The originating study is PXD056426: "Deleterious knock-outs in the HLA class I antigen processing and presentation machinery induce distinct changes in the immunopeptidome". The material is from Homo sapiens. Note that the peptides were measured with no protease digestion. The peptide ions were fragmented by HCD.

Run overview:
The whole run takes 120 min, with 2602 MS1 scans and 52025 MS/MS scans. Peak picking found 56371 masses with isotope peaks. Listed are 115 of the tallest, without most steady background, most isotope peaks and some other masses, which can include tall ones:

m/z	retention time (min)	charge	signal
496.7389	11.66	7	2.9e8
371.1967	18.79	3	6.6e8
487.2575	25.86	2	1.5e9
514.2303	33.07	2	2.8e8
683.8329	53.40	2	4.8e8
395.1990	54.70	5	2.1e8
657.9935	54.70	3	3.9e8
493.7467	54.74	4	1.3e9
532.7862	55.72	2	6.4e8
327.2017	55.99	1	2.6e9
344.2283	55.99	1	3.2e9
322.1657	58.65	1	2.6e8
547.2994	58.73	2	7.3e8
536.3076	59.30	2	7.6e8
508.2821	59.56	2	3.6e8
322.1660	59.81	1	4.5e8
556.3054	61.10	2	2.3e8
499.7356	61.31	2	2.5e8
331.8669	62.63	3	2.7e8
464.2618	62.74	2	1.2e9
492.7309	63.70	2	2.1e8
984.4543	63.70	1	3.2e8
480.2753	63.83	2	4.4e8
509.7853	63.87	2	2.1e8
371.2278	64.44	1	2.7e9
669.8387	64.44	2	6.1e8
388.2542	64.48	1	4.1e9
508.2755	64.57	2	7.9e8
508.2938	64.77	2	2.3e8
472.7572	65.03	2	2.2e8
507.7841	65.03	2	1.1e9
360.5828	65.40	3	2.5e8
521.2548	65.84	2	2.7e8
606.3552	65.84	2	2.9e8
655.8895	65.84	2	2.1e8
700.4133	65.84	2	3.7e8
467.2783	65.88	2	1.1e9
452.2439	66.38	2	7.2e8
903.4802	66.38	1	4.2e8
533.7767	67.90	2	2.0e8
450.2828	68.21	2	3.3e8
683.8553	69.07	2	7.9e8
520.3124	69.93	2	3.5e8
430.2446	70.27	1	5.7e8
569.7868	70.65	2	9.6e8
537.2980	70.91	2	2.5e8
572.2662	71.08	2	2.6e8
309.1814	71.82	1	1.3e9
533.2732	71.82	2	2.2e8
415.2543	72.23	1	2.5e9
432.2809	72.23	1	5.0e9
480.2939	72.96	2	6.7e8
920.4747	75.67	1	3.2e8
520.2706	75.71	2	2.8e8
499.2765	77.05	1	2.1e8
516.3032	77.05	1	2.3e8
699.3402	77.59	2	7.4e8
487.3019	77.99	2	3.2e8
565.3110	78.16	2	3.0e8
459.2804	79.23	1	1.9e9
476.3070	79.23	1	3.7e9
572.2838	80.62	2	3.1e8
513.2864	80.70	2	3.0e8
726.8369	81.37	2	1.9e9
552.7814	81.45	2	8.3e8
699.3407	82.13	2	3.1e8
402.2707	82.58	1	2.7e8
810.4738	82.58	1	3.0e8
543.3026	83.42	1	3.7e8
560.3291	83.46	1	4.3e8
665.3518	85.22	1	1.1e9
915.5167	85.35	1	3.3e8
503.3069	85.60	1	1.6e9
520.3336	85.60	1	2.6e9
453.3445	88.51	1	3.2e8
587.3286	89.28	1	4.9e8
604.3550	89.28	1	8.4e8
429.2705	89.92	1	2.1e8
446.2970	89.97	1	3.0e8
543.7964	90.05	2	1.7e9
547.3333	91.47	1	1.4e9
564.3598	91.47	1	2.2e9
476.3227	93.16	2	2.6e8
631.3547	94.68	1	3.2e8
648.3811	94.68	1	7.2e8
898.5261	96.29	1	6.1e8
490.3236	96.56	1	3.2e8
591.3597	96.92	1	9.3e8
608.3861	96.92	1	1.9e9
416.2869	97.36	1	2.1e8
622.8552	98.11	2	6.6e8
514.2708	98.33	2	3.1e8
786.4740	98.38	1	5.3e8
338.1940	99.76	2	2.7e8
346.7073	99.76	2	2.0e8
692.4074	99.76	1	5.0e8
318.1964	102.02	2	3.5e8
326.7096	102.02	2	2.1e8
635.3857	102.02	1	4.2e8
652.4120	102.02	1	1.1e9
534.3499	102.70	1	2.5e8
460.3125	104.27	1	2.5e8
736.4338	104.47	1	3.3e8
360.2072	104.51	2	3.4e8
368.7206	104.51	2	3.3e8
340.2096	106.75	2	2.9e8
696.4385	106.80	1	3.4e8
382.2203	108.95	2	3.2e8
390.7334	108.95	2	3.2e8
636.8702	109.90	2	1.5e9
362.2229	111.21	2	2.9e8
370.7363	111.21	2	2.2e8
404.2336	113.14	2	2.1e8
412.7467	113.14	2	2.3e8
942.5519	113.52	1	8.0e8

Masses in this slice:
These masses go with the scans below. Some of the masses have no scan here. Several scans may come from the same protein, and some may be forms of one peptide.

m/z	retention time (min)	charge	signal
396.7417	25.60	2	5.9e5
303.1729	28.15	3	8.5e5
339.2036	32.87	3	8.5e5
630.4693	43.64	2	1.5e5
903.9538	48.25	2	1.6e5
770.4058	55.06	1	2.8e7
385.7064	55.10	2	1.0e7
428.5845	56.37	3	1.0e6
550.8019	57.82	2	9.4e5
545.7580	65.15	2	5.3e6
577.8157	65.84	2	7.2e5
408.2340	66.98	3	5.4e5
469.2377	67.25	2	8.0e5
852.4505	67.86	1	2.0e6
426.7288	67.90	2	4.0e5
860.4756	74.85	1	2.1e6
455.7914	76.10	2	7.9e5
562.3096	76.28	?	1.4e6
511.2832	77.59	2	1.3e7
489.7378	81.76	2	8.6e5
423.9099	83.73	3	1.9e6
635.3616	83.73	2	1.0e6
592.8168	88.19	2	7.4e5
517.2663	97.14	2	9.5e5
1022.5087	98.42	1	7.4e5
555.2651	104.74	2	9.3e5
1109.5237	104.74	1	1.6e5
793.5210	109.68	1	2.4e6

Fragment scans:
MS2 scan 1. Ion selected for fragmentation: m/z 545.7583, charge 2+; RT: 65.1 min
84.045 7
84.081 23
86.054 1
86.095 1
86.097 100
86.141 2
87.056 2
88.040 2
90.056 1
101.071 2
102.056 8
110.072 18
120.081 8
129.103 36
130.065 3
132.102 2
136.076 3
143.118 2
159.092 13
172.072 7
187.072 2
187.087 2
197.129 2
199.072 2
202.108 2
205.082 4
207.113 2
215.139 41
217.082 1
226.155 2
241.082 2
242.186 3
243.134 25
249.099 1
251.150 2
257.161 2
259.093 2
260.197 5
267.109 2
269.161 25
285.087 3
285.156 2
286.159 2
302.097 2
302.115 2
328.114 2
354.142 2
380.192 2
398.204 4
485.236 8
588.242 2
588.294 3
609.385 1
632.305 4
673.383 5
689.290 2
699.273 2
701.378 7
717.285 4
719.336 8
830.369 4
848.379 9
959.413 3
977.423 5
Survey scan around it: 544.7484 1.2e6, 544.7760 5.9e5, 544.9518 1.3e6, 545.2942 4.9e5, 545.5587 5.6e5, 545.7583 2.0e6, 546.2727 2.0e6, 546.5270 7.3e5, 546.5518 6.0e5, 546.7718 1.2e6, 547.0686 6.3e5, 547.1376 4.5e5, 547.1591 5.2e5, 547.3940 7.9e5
Candidate: IEESFSEHL - 99%
Peak labels:
Imm-L/I: 86.10
a2: 215.14
y2: 269.16
b2: 243.13
Imm-H: 110.07
y7: 848.38
Imm-F: 120.08
Imm-E: 102.06
y4: 485.24
y6: 719.34
Imm-E-H2O: 84.05
y8: 977.42
y7-H2O: 830.37
y5: 632.31
y3: 398.20
b8: 959.41
y2-H2O: 251.15
internal SEH: 354.14
y1: 132.10
internal EE: 259.09
internal EH: 267.11
internal ES-H2O: 199.07
internal EE-H2O: 241.08
y3-H2O: 380.19
internal EH-H2O: 249.10
internal ES: 217.08

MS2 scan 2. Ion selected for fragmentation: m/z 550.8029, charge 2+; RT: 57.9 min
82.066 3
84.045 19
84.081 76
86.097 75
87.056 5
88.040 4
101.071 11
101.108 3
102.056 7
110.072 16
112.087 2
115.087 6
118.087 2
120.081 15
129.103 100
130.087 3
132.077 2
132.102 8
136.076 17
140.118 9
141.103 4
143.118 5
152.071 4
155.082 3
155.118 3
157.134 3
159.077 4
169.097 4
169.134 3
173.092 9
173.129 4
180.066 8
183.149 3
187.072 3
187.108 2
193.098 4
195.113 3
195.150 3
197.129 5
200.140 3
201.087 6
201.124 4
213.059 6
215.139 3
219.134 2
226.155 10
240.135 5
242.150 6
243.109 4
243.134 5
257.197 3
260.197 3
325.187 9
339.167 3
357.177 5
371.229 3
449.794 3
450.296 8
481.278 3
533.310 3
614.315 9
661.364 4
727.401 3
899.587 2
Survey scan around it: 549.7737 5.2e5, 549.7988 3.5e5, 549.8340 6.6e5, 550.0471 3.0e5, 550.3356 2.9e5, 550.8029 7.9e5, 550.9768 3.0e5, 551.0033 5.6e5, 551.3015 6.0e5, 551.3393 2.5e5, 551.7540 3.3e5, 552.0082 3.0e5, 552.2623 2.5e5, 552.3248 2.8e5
Candidate: KEIQDINQL - 99%
Peak labels:
Imm-K-NH3: 84.08
Imm-L/I: 86.10
Imm-E-H2O: 84.05
Imm-Q: 101.07
b5: 614.32
y1: 132.10
Imm-E: 102.06
y2-H2O: 242.15
b2-H2O: 240.14
y2-NH3: 243.13
Imm-N: 87.06
y3-NH3: 357.18
Imm-D: 88.04
b3: 371.23
b6: 727.40
a1: 101.11
b4-H2O: 481.28

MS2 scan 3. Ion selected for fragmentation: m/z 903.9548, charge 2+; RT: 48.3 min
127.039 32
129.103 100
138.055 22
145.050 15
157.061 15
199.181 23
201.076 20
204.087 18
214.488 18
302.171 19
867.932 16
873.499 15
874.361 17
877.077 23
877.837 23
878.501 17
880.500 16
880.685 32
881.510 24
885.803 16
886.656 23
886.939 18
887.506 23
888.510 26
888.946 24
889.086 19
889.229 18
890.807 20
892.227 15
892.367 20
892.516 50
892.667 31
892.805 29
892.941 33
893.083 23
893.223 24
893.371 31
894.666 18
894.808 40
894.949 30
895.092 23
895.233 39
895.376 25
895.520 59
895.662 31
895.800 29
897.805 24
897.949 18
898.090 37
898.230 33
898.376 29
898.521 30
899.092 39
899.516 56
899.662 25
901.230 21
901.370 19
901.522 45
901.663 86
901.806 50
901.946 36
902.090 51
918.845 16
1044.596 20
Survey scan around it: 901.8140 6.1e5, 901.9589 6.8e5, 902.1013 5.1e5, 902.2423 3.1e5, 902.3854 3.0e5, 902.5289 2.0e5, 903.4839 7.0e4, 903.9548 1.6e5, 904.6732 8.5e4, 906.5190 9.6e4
Candidate: unknown

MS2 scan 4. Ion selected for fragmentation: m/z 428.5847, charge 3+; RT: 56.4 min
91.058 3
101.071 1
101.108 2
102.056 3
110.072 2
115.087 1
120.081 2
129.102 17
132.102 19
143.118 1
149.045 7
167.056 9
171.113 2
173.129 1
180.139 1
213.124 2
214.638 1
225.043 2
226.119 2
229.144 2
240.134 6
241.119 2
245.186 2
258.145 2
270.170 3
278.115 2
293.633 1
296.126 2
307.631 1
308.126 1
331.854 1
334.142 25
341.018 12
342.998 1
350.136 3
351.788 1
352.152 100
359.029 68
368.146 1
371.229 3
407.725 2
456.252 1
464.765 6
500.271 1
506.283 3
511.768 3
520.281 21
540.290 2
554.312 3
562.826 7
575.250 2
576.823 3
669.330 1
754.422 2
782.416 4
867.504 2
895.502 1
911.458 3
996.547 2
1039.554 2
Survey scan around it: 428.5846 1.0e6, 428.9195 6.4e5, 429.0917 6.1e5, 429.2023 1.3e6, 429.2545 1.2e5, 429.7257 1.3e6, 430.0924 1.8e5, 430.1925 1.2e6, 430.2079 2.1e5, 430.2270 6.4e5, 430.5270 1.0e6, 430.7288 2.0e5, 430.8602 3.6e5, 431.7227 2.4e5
Candidate: KELESARPQLL - 99%
Peak labels:
b9++: 520.28
y1: 132.10
b2-H2O: 240.13
b9-NH3++: 511.77
b3: 371.23
b10++: 576.82
Imm-E: 102.06
y2: 245.19
b7++: 407.73
a1: 101.11
b2: 258.15
b9: 1039.55
b2-NH3: 241.12
Imm-Q: 101.07
y8-H2O: 895.50
b4: 500.27
b8++: 456.25

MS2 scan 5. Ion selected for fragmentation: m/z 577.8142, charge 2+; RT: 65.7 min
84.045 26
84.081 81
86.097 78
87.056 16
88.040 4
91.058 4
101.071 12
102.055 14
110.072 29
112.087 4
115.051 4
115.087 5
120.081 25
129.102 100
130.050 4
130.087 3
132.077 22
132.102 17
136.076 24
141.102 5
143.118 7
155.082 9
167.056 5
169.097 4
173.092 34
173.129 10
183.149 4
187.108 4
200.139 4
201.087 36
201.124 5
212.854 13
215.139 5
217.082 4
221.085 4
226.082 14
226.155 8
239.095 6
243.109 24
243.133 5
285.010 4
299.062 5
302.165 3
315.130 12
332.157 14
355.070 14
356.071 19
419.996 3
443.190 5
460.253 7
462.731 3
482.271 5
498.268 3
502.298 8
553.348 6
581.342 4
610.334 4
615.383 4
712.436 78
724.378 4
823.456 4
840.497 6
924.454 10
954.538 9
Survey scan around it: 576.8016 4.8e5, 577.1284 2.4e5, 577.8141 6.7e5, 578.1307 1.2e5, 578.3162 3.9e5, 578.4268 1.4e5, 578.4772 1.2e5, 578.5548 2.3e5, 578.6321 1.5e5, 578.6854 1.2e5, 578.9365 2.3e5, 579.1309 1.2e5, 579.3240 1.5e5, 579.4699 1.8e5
Candidate: AENQPIRDVL - 99%
Peak labels:
Imm-L/I: 86.10
y6: 712.44
b2: 201.09
a2: 173.09
Imm-E-H2O: 84.05
y1: 132.10
Imm-N: 87.06
Imm-E: 102.06
Imm-Q: 101.07
b3: 315.13
b8: 924.45
y8: 954.54
y4: 502.30
y7: 840.50
internal PIRD: 482.27
b4: 443.19
Imm-D: 88.04
Imm-R-NH3: 112.09
y5: 615.38
internal PIRDV: 581.34
b8++: 462.73

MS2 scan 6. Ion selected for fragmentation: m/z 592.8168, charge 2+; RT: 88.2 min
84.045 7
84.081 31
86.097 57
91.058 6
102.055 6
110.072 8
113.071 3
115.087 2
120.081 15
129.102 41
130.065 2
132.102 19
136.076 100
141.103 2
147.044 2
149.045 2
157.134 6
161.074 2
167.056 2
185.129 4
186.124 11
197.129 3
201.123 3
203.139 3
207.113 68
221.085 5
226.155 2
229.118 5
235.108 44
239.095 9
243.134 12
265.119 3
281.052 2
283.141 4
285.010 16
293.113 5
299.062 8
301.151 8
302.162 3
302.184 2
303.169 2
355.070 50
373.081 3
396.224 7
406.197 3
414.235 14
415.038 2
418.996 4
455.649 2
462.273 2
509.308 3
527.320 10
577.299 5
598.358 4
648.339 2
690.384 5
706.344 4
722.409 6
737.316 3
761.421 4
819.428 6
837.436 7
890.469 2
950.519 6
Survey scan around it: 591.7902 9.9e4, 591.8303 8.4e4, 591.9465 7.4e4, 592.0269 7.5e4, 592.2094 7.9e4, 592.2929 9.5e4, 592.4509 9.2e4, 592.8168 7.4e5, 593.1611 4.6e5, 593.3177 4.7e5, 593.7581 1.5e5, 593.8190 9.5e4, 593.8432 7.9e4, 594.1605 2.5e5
Candidate: YALDGKIYEL - 99%
Peak labels:
Imm-Y: 136.08
a2: 207.11
Imm-L/I: 86.10
b2: 235.11
Imm-K-NH3: 84.08
y1: 132.10
internal LDGK: 414.24
y2-H2O: 243.13
internal GK: 186.12
internal DGK: 301.15
Imm-E-H2O: 84.05
y7: 837.44
y6: 722.41
y7-H2O: 819.43
Imm-E: 102.06
y8: 950.52
internal AL-CO: 157.13
internal YE: 293.11
internal LD: 229.12
b7: 761.42
internal AL: 185.13
y3-H2O: 406.20
internal LD-CO: 201.12
internal YE-CO: 265.12
b6: 648.34
internal GKIY: 462.27

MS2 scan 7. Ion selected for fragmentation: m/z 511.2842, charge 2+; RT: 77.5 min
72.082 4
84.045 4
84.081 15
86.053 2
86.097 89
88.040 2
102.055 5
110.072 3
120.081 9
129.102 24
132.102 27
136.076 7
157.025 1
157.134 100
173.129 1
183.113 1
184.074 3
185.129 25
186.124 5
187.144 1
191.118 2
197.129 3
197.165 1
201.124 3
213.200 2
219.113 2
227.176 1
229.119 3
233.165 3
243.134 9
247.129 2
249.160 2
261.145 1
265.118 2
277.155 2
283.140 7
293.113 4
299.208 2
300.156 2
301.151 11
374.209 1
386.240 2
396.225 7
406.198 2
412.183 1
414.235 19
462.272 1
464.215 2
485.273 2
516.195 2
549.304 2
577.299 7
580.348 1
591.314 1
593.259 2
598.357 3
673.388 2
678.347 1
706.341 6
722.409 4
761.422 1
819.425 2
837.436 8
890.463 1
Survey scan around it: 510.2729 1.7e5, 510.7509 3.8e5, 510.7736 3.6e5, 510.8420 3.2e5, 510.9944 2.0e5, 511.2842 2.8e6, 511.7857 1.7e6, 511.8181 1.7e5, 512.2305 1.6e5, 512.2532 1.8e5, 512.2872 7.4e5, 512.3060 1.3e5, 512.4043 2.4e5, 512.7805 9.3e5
Compared with scan 6, the neutral mass is about 163.07 Da lighter. The peaks in common include scan 6's y1, y6 and y7. Moved by the same mass: that scan's b6 to 485.27 (b5 here), b7 to 598.36 (b6 here).
Candidate: ALDGKIYEL - 99%
Peak labels:
a2: 157.13
Imm-L/I: 86.10
y1: 132.10
b2: 185.13
internal LDGK: 414.24
Imm-K-NH3: 84.08
internal DGK: 301.15
y2-H2O: 243.13
y7: 837.44
Imm-Y: 136.08
Imm-E: 102.06
internal GK: 186.12
y6: 722.41
internal YE: 293.11
Imm-E-H2O: 84.05
internal LD: 229.12
internal LD-CO: 201.12
b6: 598.36
y3-H2O: 406.20
internal IY: 277.16
internal YE-CO: 265.12
y7-H2O: 819.43
internal IY-CO: 249.16
b3: 300.16
internal GKI: 299.21
b5: 485.27
Imm-D: 88.04
b6-H2O: 580.35
internal GKIY: 462.27
b8: 890.46
b7: 761.42
y2: 261.15

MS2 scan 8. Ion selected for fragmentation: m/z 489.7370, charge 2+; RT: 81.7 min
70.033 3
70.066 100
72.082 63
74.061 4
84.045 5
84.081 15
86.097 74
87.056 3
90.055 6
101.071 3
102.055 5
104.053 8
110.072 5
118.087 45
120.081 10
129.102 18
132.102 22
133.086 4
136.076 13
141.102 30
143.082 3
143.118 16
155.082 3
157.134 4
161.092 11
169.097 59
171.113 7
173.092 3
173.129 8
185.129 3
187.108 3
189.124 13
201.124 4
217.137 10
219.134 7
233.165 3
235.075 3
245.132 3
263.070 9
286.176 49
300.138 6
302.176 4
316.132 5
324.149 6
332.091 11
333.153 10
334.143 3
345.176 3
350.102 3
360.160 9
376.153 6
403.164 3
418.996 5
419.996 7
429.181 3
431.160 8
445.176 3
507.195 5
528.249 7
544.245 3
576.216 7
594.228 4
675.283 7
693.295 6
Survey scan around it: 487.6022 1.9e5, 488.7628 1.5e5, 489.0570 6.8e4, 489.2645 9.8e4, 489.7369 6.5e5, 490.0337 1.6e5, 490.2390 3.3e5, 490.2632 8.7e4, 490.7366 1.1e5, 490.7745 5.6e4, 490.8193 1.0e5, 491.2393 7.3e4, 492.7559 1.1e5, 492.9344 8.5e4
Candidate: MLDM[Oxidation]SVPAV - 95%
Peak labels:
Imm-P: 70.07
Imm-L/I: 86.10
Imm-V: 72.08
internal PA: 169.10
y3: 286.18
y1: 118.09
internal PA-CO: 141.10
y2: 189.12
internal DM[Oxidation]S-H2O: 332.09
a2: 217.14
internal DM[Oxidation]: 263.07
b3: 360.16
Imm-M: 104.05
b6-H2O: 675.28
y2-H2O: 171.11
b5-H2O: 576.22
b6: 693.30
internal LDM[Oxidation]: 376.15
internal M[Oxidation]SV-H2O: 316.13
b4: 507.20
b5: 594.23
b2: 245.13
internal M[Oxidation]SV: 334.14
internal DM[Oxidation]S: 350.10
internal SV: 187.11
internal M[Oxidation]S: 235.08

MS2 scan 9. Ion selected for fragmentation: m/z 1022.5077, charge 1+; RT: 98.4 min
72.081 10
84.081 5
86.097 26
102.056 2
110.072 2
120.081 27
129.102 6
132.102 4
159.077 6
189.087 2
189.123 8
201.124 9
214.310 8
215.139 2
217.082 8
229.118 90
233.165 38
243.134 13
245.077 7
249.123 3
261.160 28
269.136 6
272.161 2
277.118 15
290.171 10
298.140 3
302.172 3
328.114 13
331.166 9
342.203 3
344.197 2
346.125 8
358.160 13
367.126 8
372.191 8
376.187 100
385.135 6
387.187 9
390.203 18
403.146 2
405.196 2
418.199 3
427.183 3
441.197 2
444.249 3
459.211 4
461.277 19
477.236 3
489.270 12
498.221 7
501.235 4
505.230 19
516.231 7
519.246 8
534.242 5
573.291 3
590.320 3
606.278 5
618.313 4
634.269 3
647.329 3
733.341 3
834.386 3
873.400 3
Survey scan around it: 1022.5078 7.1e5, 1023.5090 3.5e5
Candidate: VEFIEDTGL - 99%
Peak labels:
b3: 376.19
b2: 229.12
internal FI-CO: 233.17
internal FI: 261.16
Imm-F: 120.08
Imm-L/I: 86.10
internal FIED: 505.23
a4: 461.28
internal EFI: 390.20
internal EF: 277.12
internal IED: 358.16
internal IE: 243.13
internal EDT-H2O: 328.11
b4: 489.27
y3: 290.17
Imm-V: 72.08
a2: 201.12
y4-H2O: 387.19
internal EFIE: 519.25
internal DT: 217.08
internal EDT: 346.13
internal EFI-H2O: 372.19
y2: 189.12
y5-H2O: 516.23
internal ED: 245.08
internal TG: 159.08
y5: 534.24
b5: 618.31
internal IEDT: 459.21
y1: 132.10
a5: 590.32
internal EF-CO: 249.12
b7: 834.39
b6: 733.34
y6: 647.33
b8-H2O: 873.40
y3-H2O: 272.16
internal EDTG: 403.15
Imm-E: 102.06
internal IE-CO: 215.14
internal DT-CO: 189.09
y4: 405.20

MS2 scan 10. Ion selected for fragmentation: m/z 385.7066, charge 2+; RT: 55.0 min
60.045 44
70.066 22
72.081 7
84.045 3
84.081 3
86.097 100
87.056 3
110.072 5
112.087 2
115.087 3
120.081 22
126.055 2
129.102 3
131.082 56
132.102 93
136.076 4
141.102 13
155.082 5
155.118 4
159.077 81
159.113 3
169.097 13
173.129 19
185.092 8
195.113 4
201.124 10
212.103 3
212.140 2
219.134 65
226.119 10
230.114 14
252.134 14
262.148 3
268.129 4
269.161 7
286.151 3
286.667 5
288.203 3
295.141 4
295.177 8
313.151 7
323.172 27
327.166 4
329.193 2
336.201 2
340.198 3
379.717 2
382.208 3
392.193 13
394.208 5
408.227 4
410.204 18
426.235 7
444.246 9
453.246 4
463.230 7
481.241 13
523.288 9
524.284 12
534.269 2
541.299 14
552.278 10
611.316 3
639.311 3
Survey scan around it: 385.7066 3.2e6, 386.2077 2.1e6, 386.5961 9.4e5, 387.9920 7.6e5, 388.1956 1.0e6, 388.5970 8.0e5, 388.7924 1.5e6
Candidate: SAAPPGASL - 99%
Peak labels:
Imm-L/I: 86.10
y1: 132.10
b2: 159.08
y2: 219.13
a2: 131.08
a1: 60.05
internal APPG: 323.17
Imm-P: 70.07
internal PPGAS: 410.20
b3: 230.11
internal PPG: 252.13
y6: 541.30
b6: 481.24
internal AP: 169.10
internal AP-CO: 141.10
a7: 524.28
internal PGA: 226.12
b7: 552.28
y2-H2O: 201.12
y5: 444.25
y6-H2O: 523.29
b6-H2O: 463.23
y5-H2O: 426.24
internal PGAS: 313.15
internal PG: 155.08
a6: 453.25
b4: 327.17
internal PP: 195.11
a8: 611.32
b8: 639.31
b3-H2O: 212.10
b7-H2O: 534.27

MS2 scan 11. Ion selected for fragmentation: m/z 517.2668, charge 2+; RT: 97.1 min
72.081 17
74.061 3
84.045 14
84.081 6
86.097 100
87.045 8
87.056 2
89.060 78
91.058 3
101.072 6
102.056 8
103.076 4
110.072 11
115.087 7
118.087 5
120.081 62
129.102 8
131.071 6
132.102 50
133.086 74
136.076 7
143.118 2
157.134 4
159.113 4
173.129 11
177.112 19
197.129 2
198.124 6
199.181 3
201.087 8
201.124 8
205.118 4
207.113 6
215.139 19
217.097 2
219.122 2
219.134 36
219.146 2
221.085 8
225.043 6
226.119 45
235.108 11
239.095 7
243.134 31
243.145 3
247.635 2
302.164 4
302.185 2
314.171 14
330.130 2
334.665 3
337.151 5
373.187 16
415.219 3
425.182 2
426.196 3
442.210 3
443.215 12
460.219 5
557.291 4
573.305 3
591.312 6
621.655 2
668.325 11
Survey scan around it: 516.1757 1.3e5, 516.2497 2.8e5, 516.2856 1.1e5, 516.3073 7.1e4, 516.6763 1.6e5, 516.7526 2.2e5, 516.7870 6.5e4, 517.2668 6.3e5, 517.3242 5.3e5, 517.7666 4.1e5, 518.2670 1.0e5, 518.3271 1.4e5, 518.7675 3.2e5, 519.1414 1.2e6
Candidate: LEAEPQFSL - 99%
Peak labels:
Imm-L/I: 86.10
Imm-F: 120.08
y1: 132.10
internal PQ: 226.12
y2: 219.13
b2: 243.13
a2: 215.14
internal PQF: 373.19
b3: 314.17
Imm-E-H2O: 84.05
b4: 443.22
internal FS: 235.11
b6: 668.33
Imm-E: 102.06
internal EA: 201.09
y2-H2O: 201.12
Imm-Q: 101.07
internal FS-CO: 207.11
y5: 591.31
internal PQ-CO: 198.12
internal PQFS: 460.22
a4: 415.22
internal AEPQ: 426.20
y5-H2O: 573.31
internal FS-H2O: 217.10
internal EAE: 330.13

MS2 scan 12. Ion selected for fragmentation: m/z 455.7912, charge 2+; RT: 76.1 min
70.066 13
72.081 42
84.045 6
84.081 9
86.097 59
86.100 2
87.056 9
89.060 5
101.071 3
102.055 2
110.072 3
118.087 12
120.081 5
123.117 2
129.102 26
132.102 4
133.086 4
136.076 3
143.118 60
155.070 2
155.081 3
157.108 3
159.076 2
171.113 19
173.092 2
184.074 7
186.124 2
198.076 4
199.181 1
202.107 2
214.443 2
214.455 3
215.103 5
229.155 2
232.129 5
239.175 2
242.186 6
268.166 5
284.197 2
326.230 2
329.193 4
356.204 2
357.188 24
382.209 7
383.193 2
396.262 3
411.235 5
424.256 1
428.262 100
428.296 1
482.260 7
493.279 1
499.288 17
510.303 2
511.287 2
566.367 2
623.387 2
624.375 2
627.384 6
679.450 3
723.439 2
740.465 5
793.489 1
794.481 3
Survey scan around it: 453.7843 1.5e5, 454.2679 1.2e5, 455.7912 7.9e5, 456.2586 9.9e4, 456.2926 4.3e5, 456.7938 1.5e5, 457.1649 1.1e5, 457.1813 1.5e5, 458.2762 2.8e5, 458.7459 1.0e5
Candidate: GLLKPGLNV - 99%
Peak labels:
a2: 143.12
Imm-L/I: 86.10
Imm-V: 72.08
b2: 171.11
y5: 499.29
Imm-P: 70.07
y1: 118.09
Imm-K-NH3: 84.08
Imm-N: 87.06
internal PGLN: 382.21
y5-NH3: 482.26
internal LK: 242.19
y6: 627.38
y2-NH3: 215.10
y2: 232.13
y7: 740.47
internal PGL: 268.17
internal LKPG: 396.26
internal PG: 155.08
b7: 679.45
b3: 284.20
b6: 566.37
y7-NH3: 723.44
b8: 793.49

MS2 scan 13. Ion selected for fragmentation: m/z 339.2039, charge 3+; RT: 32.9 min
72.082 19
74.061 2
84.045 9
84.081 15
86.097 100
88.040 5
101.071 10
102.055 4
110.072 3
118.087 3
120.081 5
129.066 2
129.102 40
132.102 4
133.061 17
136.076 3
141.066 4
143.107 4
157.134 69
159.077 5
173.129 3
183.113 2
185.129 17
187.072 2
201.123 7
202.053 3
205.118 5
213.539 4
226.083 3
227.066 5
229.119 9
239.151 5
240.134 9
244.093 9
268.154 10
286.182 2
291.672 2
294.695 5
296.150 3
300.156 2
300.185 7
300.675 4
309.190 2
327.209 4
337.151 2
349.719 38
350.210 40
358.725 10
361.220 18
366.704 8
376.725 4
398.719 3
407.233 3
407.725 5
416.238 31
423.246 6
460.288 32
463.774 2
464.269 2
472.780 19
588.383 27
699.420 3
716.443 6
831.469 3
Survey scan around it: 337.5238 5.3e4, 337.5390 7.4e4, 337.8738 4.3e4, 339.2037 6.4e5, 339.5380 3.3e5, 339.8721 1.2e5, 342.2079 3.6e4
Candidate: ALDQKVRSV - 99%
Peak labels:
Imm-L/I: 86.10
a2: 157.13
y6-NH3++: 350.21
y6-H2O++: 349.72
y4: 460.29
y7++: 416.24
y5: 588.38
y8++: 472.78
Imm-V: 72.08
y3: 361.22
b2: 185.13
Imm-K-NH3: 84.08
y6++: 358.73
Imm-Q: 101.07
internal DQ: 244.09
internal LD: 229.12
Imm-Q-NH3: 84.05
internal LD-CO: 201.12
y6: 716.44
y7-NH3++: 407.73
y5++: 294.70
Imm-D: 88.04
y2: 205.12
y1: 118.09
y7: 831.47
y6-NH3: 699.42
y7-H2O++: 407.23
b3: 300.16
y5-NH3++: 286.18
y8-NH3++: 464.27
y8-H2O++: 463.77

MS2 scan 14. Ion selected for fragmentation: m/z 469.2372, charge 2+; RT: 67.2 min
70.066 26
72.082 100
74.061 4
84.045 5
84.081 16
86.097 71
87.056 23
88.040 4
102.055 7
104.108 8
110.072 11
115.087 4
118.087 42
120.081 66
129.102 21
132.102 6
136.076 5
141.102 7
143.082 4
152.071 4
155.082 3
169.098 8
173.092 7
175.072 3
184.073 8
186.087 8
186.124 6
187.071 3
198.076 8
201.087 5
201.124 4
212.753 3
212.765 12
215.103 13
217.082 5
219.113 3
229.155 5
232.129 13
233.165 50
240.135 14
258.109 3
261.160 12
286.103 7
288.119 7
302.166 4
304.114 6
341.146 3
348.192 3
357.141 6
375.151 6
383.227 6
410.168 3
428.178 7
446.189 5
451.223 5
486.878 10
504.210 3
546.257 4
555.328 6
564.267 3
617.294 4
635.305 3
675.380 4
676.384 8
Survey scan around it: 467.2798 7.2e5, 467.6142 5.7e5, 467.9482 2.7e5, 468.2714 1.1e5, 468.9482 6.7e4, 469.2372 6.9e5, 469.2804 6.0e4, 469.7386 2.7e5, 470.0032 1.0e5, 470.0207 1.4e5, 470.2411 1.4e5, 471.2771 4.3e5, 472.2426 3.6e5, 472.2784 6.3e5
Candidate: FLSSEAANV - 99%
Peak labels:
Imm-V: 72.08
Imm-L/I: 86.10
Imm-F: 120.08
a2: 233.17
y1: 118.09
Imm-N: 87.06
y2: 232.13
y2-NH3: 215.10
b2: 261.16
internal AN: 186.09
internal SEA: 288.12
Imm-E: 102.06
internal EA-CO: 173.09
internal SSE-H2O: 286.10
internal SSEA: 375.15
internal SSE: 304.11
internal SE: 217.08
Imm-E-H2O: 84.05
internal EA: 201.09
internal LS: 201.12
internal AA-CO: 115.09
internal AA: 143.08
b6-H2O: 617.29
b5-H2O: 546.26
b3: 348.19
b6: 635.31
internal SS: 175.07
b5: 564.27

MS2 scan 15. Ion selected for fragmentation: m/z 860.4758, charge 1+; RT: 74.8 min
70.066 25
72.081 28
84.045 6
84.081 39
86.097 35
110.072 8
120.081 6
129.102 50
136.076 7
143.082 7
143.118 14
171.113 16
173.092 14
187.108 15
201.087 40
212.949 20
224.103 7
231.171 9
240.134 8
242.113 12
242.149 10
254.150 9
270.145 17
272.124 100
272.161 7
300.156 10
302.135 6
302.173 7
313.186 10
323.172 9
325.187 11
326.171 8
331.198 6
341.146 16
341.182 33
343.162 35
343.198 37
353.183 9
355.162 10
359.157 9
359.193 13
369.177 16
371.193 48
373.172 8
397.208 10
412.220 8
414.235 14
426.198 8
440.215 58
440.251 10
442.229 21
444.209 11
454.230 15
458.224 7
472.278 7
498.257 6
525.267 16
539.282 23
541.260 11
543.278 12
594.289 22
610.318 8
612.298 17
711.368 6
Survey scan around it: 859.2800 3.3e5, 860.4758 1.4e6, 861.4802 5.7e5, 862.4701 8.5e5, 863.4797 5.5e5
Candidate: AEAVATSVL - 99%
Peak labels:
b3: 272.12
b4: 371.19
b2: 201.09
a4: 343.20
Imm-L/I: 86.10
Imm-V: 72.08
b5: 442.23
b7-H2O: 612.30
b6-H2O: 525.27
a2: 173.09
a5: 414.24
internal VATS: 359.19
b6: 543.28
internal AVA: 242.15
internal EAV: 300.16
internal VAT-H2O: 254.15
b4-H2O: 353.18
y2: 231.17
internal VAT: 272.16
y5-H2O: 472.28
Imm-E-H2O: 84.05
b8-H2O: 711.37

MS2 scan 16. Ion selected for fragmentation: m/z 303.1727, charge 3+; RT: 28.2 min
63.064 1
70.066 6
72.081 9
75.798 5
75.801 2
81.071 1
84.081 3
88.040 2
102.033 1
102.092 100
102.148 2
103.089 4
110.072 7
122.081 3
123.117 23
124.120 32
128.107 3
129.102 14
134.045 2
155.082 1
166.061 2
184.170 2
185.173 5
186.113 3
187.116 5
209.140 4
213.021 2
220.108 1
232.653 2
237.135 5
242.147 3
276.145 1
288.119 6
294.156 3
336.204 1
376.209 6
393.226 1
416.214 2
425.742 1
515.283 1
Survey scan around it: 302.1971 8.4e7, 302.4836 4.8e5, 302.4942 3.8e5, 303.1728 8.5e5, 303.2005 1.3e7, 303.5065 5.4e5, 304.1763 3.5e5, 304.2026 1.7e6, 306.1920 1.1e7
Candidate: GVHVVKPGD - 99%
Peak labels:
a2: 129.10
Imm-V: 72.08
Imm-H: 110.07
y7++: 376.21
y3: 288.12
Imm-P: 70.07
b3: 294.16
Imm-K-NH3: 84.08
y4: 416.21
Imm-D: 88.04
y1: 134.05
b3-H2O: 276.15
internal VHV: 336.20
y5: 515.28
b4: 393.23
y8++: 425.74

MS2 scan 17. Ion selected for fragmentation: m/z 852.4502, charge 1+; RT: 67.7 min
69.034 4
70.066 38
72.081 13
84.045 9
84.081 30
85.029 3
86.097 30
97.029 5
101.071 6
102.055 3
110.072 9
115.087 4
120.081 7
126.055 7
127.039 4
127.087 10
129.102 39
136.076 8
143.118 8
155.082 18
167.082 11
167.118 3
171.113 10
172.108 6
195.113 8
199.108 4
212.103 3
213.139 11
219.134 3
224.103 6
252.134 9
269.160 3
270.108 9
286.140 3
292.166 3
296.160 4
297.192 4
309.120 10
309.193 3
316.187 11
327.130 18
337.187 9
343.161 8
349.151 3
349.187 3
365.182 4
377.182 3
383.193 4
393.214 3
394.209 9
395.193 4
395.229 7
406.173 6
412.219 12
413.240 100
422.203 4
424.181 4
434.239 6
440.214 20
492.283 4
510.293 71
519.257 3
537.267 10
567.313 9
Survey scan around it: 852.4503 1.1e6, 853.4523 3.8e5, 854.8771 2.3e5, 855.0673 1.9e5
Candidate: GLDGPPPTV - 99%
Peak labels:
y4: 413.24
y5: 510.29
Imm-P: 70.07
Imm-L/I: 86.10
b5: 440.21
internal GP: 155.08
Imm-V: 72.08
a5: 412.22
y3: 316.19
b6: 537.27
internal GP-CO: 127.09
b2: 171.11
internal DGP: 270.11
y6: 567.31
internal GPP: 252.13
a2: 143.12
internal PP: 195.11
b4: 343.16
y4-H2O: 395.23
internal PT: 199.11
internal LDGP: 383.19
b5-H2O: 422.20
internal PPT: 296.16
y5-H2O: 492.28
internal PP-CO: 167.12
internal GPPP: 349.19
b3: 286.14
y2: 219.13
b6-H2O: 519.26
internal PPP: 292.17
internal PPPT: 393.21

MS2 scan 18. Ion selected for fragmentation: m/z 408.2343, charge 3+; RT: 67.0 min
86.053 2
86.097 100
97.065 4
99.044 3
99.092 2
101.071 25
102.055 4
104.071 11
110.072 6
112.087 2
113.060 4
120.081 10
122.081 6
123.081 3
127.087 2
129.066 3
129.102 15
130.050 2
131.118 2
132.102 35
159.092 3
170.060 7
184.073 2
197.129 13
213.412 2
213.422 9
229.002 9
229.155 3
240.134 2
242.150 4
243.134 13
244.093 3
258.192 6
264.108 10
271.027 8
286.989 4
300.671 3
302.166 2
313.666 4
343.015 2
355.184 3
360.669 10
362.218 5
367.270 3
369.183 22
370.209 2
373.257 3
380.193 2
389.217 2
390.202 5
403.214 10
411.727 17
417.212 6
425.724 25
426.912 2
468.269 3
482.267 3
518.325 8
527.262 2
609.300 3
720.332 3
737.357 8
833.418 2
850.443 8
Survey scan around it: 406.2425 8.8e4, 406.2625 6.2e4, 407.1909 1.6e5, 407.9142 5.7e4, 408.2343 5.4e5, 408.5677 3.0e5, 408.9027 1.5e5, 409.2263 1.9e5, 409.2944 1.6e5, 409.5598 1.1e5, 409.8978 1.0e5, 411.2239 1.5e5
Candidate: KEVHDQLLQL - 99%
Peak labels:
Imm-L/I: 86.10
y1: 132.10
Imm-Q: 101.07
b7++: 425.72
b6++: 369.18
y2-NH3: 243.13
b6-NH3++: 360.67
b6: 737.36
b7: 850.44
Imm-H: 110.07
b7-NH3++: 417.21
Imm-E: 102.06
y2-H2O: 242.15
b5: 609.30
b8++: 482.27
internal DQ: 244.09
b6-NH3: 720.33
b2-H2O: 240.13
b7-NH3: 833.42

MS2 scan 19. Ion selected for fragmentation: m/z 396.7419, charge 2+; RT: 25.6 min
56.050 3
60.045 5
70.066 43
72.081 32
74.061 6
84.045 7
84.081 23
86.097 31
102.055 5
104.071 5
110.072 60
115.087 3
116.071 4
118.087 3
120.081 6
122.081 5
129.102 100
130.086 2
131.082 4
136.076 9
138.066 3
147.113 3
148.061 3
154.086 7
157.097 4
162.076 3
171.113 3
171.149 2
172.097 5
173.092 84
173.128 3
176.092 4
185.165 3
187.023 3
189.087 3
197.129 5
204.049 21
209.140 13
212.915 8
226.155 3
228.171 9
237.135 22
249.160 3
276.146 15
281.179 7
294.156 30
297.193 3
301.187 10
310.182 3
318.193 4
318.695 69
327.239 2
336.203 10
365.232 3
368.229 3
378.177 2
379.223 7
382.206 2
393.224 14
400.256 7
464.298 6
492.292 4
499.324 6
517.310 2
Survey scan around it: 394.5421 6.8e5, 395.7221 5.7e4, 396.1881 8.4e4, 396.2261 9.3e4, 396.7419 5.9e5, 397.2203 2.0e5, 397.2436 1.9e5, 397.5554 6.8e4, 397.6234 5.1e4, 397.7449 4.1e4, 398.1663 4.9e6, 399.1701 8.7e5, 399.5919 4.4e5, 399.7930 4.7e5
Relative to scan 16, the neutral mass is about 115.03 Da lighter. Shared peaks include that scan's b3 and b4. Shifted by that mass, divided by the ion's charge: scan 16's y3 to 173.09 (y2 here), y4 to 301.19 (y3 here), y5 to 400.26 (y4 here), y7++ to 318.70 (y6++ here), y8++ to 368.23 (y7++ here).
Candidate: GVHVVKPG - 95%
Peak labels:
a2: 129.10
y2: 173.09
y6++: 318.70
Imm-H: 110.07
Imm-P: 70.07
Imm-V: 72.08
b3: 294.16
Imm-K-NH3: 84.08
internal VH: 237.14
b3-H2O: 276.15
b4: 393.22
internal VH-CO: 209.14
internal VHV: 336.20
y3: 301.19
internal VK: 228.17
y4: 400.26
y5: 499.32
a5: 464.30
b2: 157.10
b5: 492.29
a4: 365.23
y7++: 368.23
y6-NH3++: 310.18
internal KP: 226.16
internal VVK: 327.24

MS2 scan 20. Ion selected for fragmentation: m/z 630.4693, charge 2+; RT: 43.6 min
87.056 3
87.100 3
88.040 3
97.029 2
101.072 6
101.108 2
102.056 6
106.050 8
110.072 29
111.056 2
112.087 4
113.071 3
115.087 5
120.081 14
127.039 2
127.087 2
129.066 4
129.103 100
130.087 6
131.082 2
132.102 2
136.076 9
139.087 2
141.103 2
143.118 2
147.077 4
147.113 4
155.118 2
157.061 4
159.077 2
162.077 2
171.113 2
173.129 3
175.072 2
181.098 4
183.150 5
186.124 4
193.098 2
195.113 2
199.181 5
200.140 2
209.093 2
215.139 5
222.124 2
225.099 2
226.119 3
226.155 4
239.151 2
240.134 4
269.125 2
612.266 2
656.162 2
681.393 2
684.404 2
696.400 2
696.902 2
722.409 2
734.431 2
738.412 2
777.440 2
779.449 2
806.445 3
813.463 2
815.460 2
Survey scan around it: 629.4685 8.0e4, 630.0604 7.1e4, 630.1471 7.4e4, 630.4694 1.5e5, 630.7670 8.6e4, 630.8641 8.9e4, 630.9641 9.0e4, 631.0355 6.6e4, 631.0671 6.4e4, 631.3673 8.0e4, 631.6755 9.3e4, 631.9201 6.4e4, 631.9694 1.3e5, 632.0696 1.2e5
Candidate: none found

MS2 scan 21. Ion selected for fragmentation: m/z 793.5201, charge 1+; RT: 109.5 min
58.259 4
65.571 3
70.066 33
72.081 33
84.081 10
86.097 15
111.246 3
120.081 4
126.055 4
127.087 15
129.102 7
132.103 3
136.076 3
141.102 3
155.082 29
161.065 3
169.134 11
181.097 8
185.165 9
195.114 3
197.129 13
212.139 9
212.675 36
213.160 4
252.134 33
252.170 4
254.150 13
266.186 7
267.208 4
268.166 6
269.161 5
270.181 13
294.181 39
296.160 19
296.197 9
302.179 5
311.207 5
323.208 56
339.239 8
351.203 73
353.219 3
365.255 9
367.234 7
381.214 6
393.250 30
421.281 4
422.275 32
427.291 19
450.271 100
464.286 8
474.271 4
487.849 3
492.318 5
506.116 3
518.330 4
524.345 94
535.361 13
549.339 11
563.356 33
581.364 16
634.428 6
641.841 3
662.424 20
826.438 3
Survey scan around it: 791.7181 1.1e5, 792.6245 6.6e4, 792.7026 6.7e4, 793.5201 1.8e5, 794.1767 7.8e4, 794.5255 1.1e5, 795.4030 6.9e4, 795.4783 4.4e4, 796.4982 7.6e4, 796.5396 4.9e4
Candidate: VIGPPVVL - 95%
Peak labels:
y5: 524.35
internal GPPV: 351.20
internal PPV: 294.18
Imm-V: 72.08
internal GPP: 252.13
b6: 563.36
Imm-P: 70.07
internal PPVV: 393.25
b7: 662.42
y4: 427.29
y6: 581.36
Imm-L/I: 86.10
b3: 270.18
a6: 535.36
a2: 185.17
internal PVV: 296.20
b5: 464.29
a4: 339.24
b4: 367.23
internal IGP: 268.17
a7: 634.43
b2: 213.16
y1: 132.10

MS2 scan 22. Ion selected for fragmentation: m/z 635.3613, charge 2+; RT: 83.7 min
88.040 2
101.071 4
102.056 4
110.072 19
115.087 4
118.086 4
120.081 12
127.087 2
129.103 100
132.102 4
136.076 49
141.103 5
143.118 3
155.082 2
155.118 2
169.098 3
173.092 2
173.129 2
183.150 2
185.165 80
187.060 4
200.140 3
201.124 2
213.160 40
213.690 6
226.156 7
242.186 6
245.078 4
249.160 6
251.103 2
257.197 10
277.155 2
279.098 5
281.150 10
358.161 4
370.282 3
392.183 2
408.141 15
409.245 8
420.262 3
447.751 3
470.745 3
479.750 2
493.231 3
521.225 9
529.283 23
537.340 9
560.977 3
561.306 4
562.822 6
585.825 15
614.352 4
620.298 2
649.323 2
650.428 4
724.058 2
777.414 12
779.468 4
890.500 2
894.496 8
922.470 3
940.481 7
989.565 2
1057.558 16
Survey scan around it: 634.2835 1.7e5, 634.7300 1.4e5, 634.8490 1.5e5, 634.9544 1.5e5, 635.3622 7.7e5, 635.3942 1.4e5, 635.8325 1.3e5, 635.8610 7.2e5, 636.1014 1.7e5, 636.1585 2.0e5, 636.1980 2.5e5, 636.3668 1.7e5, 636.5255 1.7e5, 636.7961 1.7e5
Candidate: VLYDEIKKYV - 99%
Peak labels:
a2: 185.17
Imm-Y: 136.08
b2: 213.16
y8++: 529.28
y8: 1057.56
y9++: 585.83
internal YDE: 408.14
y2: 281.15
internal KK: 257.20
y4: 537.34
internal LYDE: 521.23
y7: 894.50
y3: 409.25
internal LY-CO: 249.16
internal IK: 242.19
internal YD: 279.10
Imm-E: 102.06
internal DEI: 358.16
y1: 118.09
y5: 650.43
internal DE: 245.08
y6: 779.47
internal IKK: 370.28
internal KKY: 420.26
y7++: 447.75
b8: 989.57
internal YD-CO: 251.10
internal LYD: 392.18
b5: 620.30
Imm-D: 88.04
internal LY: 277.16

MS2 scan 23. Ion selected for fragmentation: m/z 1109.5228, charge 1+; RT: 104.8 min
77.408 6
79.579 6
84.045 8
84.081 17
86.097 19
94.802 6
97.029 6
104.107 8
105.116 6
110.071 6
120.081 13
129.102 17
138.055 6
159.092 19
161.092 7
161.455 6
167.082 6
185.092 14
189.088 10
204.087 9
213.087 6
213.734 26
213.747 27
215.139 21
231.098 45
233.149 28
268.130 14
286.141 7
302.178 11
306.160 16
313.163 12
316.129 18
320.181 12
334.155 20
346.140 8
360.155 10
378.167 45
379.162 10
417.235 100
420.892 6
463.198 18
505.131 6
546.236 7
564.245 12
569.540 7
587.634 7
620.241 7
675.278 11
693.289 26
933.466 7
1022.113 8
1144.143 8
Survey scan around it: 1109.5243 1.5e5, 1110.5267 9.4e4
Candidate: TEFWEPSTL - 99%
Peak labels:
y4: 417.24
b2: 231.10
b3: 378.17
y2: 233.15
b5: 693.29
y2-H2O: 215.14
internal FW: 334.16
Imm-W: 159.09
Imm-L/I: 86.10
internal WE: 316.13
internal EFW: 463.20
internal FW-CO: 306.16
internal PS: 185.09
internal PST-H2O: 268.13
Imm-F: 120.08
b4: 564.25
y3: 320.18
b5-H2O: 675.28
internal ST: 189.09
Imm-E-H2O: 84.05
internal PST: 286.14
b4-H2O: 546.24
internal ST-CO: 161.09
internal PS-H2O: 167.08

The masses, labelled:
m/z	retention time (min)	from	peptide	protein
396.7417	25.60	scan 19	GVHVVKPG	spa of Staphylococcus aureus, a contaminant
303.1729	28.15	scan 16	GVHVVKPGD	spa of Staphylococcus aureus, a contaminant
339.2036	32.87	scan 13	ALDQKVRSV	MAP1A
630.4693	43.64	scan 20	unassigned	-
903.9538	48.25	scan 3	unassigned	-
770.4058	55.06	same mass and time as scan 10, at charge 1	SAAPPGASL	AR
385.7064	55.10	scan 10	SAAPPGASL	AR
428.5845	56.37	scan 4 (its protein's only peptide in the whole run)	KELESARPQLL	SAMD11 (rests on one peptide)
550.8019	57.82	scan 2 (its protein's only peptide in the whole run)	KEIQDINQL	SNAPC4 (rests on one peptide)
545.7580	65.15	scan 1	IEESFSEHL	SMARCA4
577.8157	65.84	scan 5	AENQPIRDVL	LRPPRC
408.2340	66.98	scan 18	KEVHDQLLQL	GOPC
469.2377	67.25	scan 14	FLSSEAANV	TNFAIP2
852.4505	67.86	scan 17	GLDGPPPTV	TNFAIP2
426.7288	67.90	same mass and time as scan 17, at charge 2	GLDGPPPTV	TNFAIP2
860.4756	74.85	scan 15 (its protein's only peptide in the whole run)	AEAVATSVL	ATF2 (or a close relative) (rests on one peptide)
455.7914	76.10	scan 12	GLLKPGLNV	EBNA1BP2
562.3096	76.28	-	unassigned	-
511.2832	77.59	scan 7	ALDGKIYEL	ARHGAP5
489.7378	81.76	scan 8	MLDM[Oxidation]SVPAV	LONP2
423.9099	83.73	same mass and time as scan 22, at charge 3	VLYDEIKKYV	SLC25A4
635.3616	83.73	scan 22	VLYDEIKKYV	SLC25A4
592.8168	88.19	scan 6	YALDGKIYEL	ARHGAP5
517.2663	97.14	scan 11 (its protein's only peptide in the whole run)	LEAEPQFSL	METTL13 (rests on one peptide)
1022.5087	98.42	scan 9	VEFIEDTGL	ARHGAP5
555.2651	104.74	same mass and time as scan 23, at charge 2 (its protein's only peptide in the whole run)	TEFWEPSTL	NRDE2 (rests on one peptide)
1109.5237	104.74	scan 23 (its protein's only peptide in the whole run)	TEFWEPSTL	NRDE2 (rests on one peptide)
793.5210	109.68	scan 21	VIGPPVVL	ECT2

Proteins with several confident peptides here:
- Scans 6, 7 and 9: 3 peptides of Rho GTPase-activating protein 5 (ARHGAP5, Q13017). These scans cover residues 623-632 and 1282-1290 of its 1502 residues.
- Scans 14 and 17: 2 peptides of Tumor necrosis factor alpha-induced protein 2 (TNFAIP2, Q03169). These scans cover residues 71-79 and 320-328 of its 654 residues.
- Scans 16 and 19: 2 peptides of Immunoglobulin G-binding protein A (spa, P38507, Staphylococcus aureus), a common contaminant. These scans cover residues 413-421 of its 508 residues.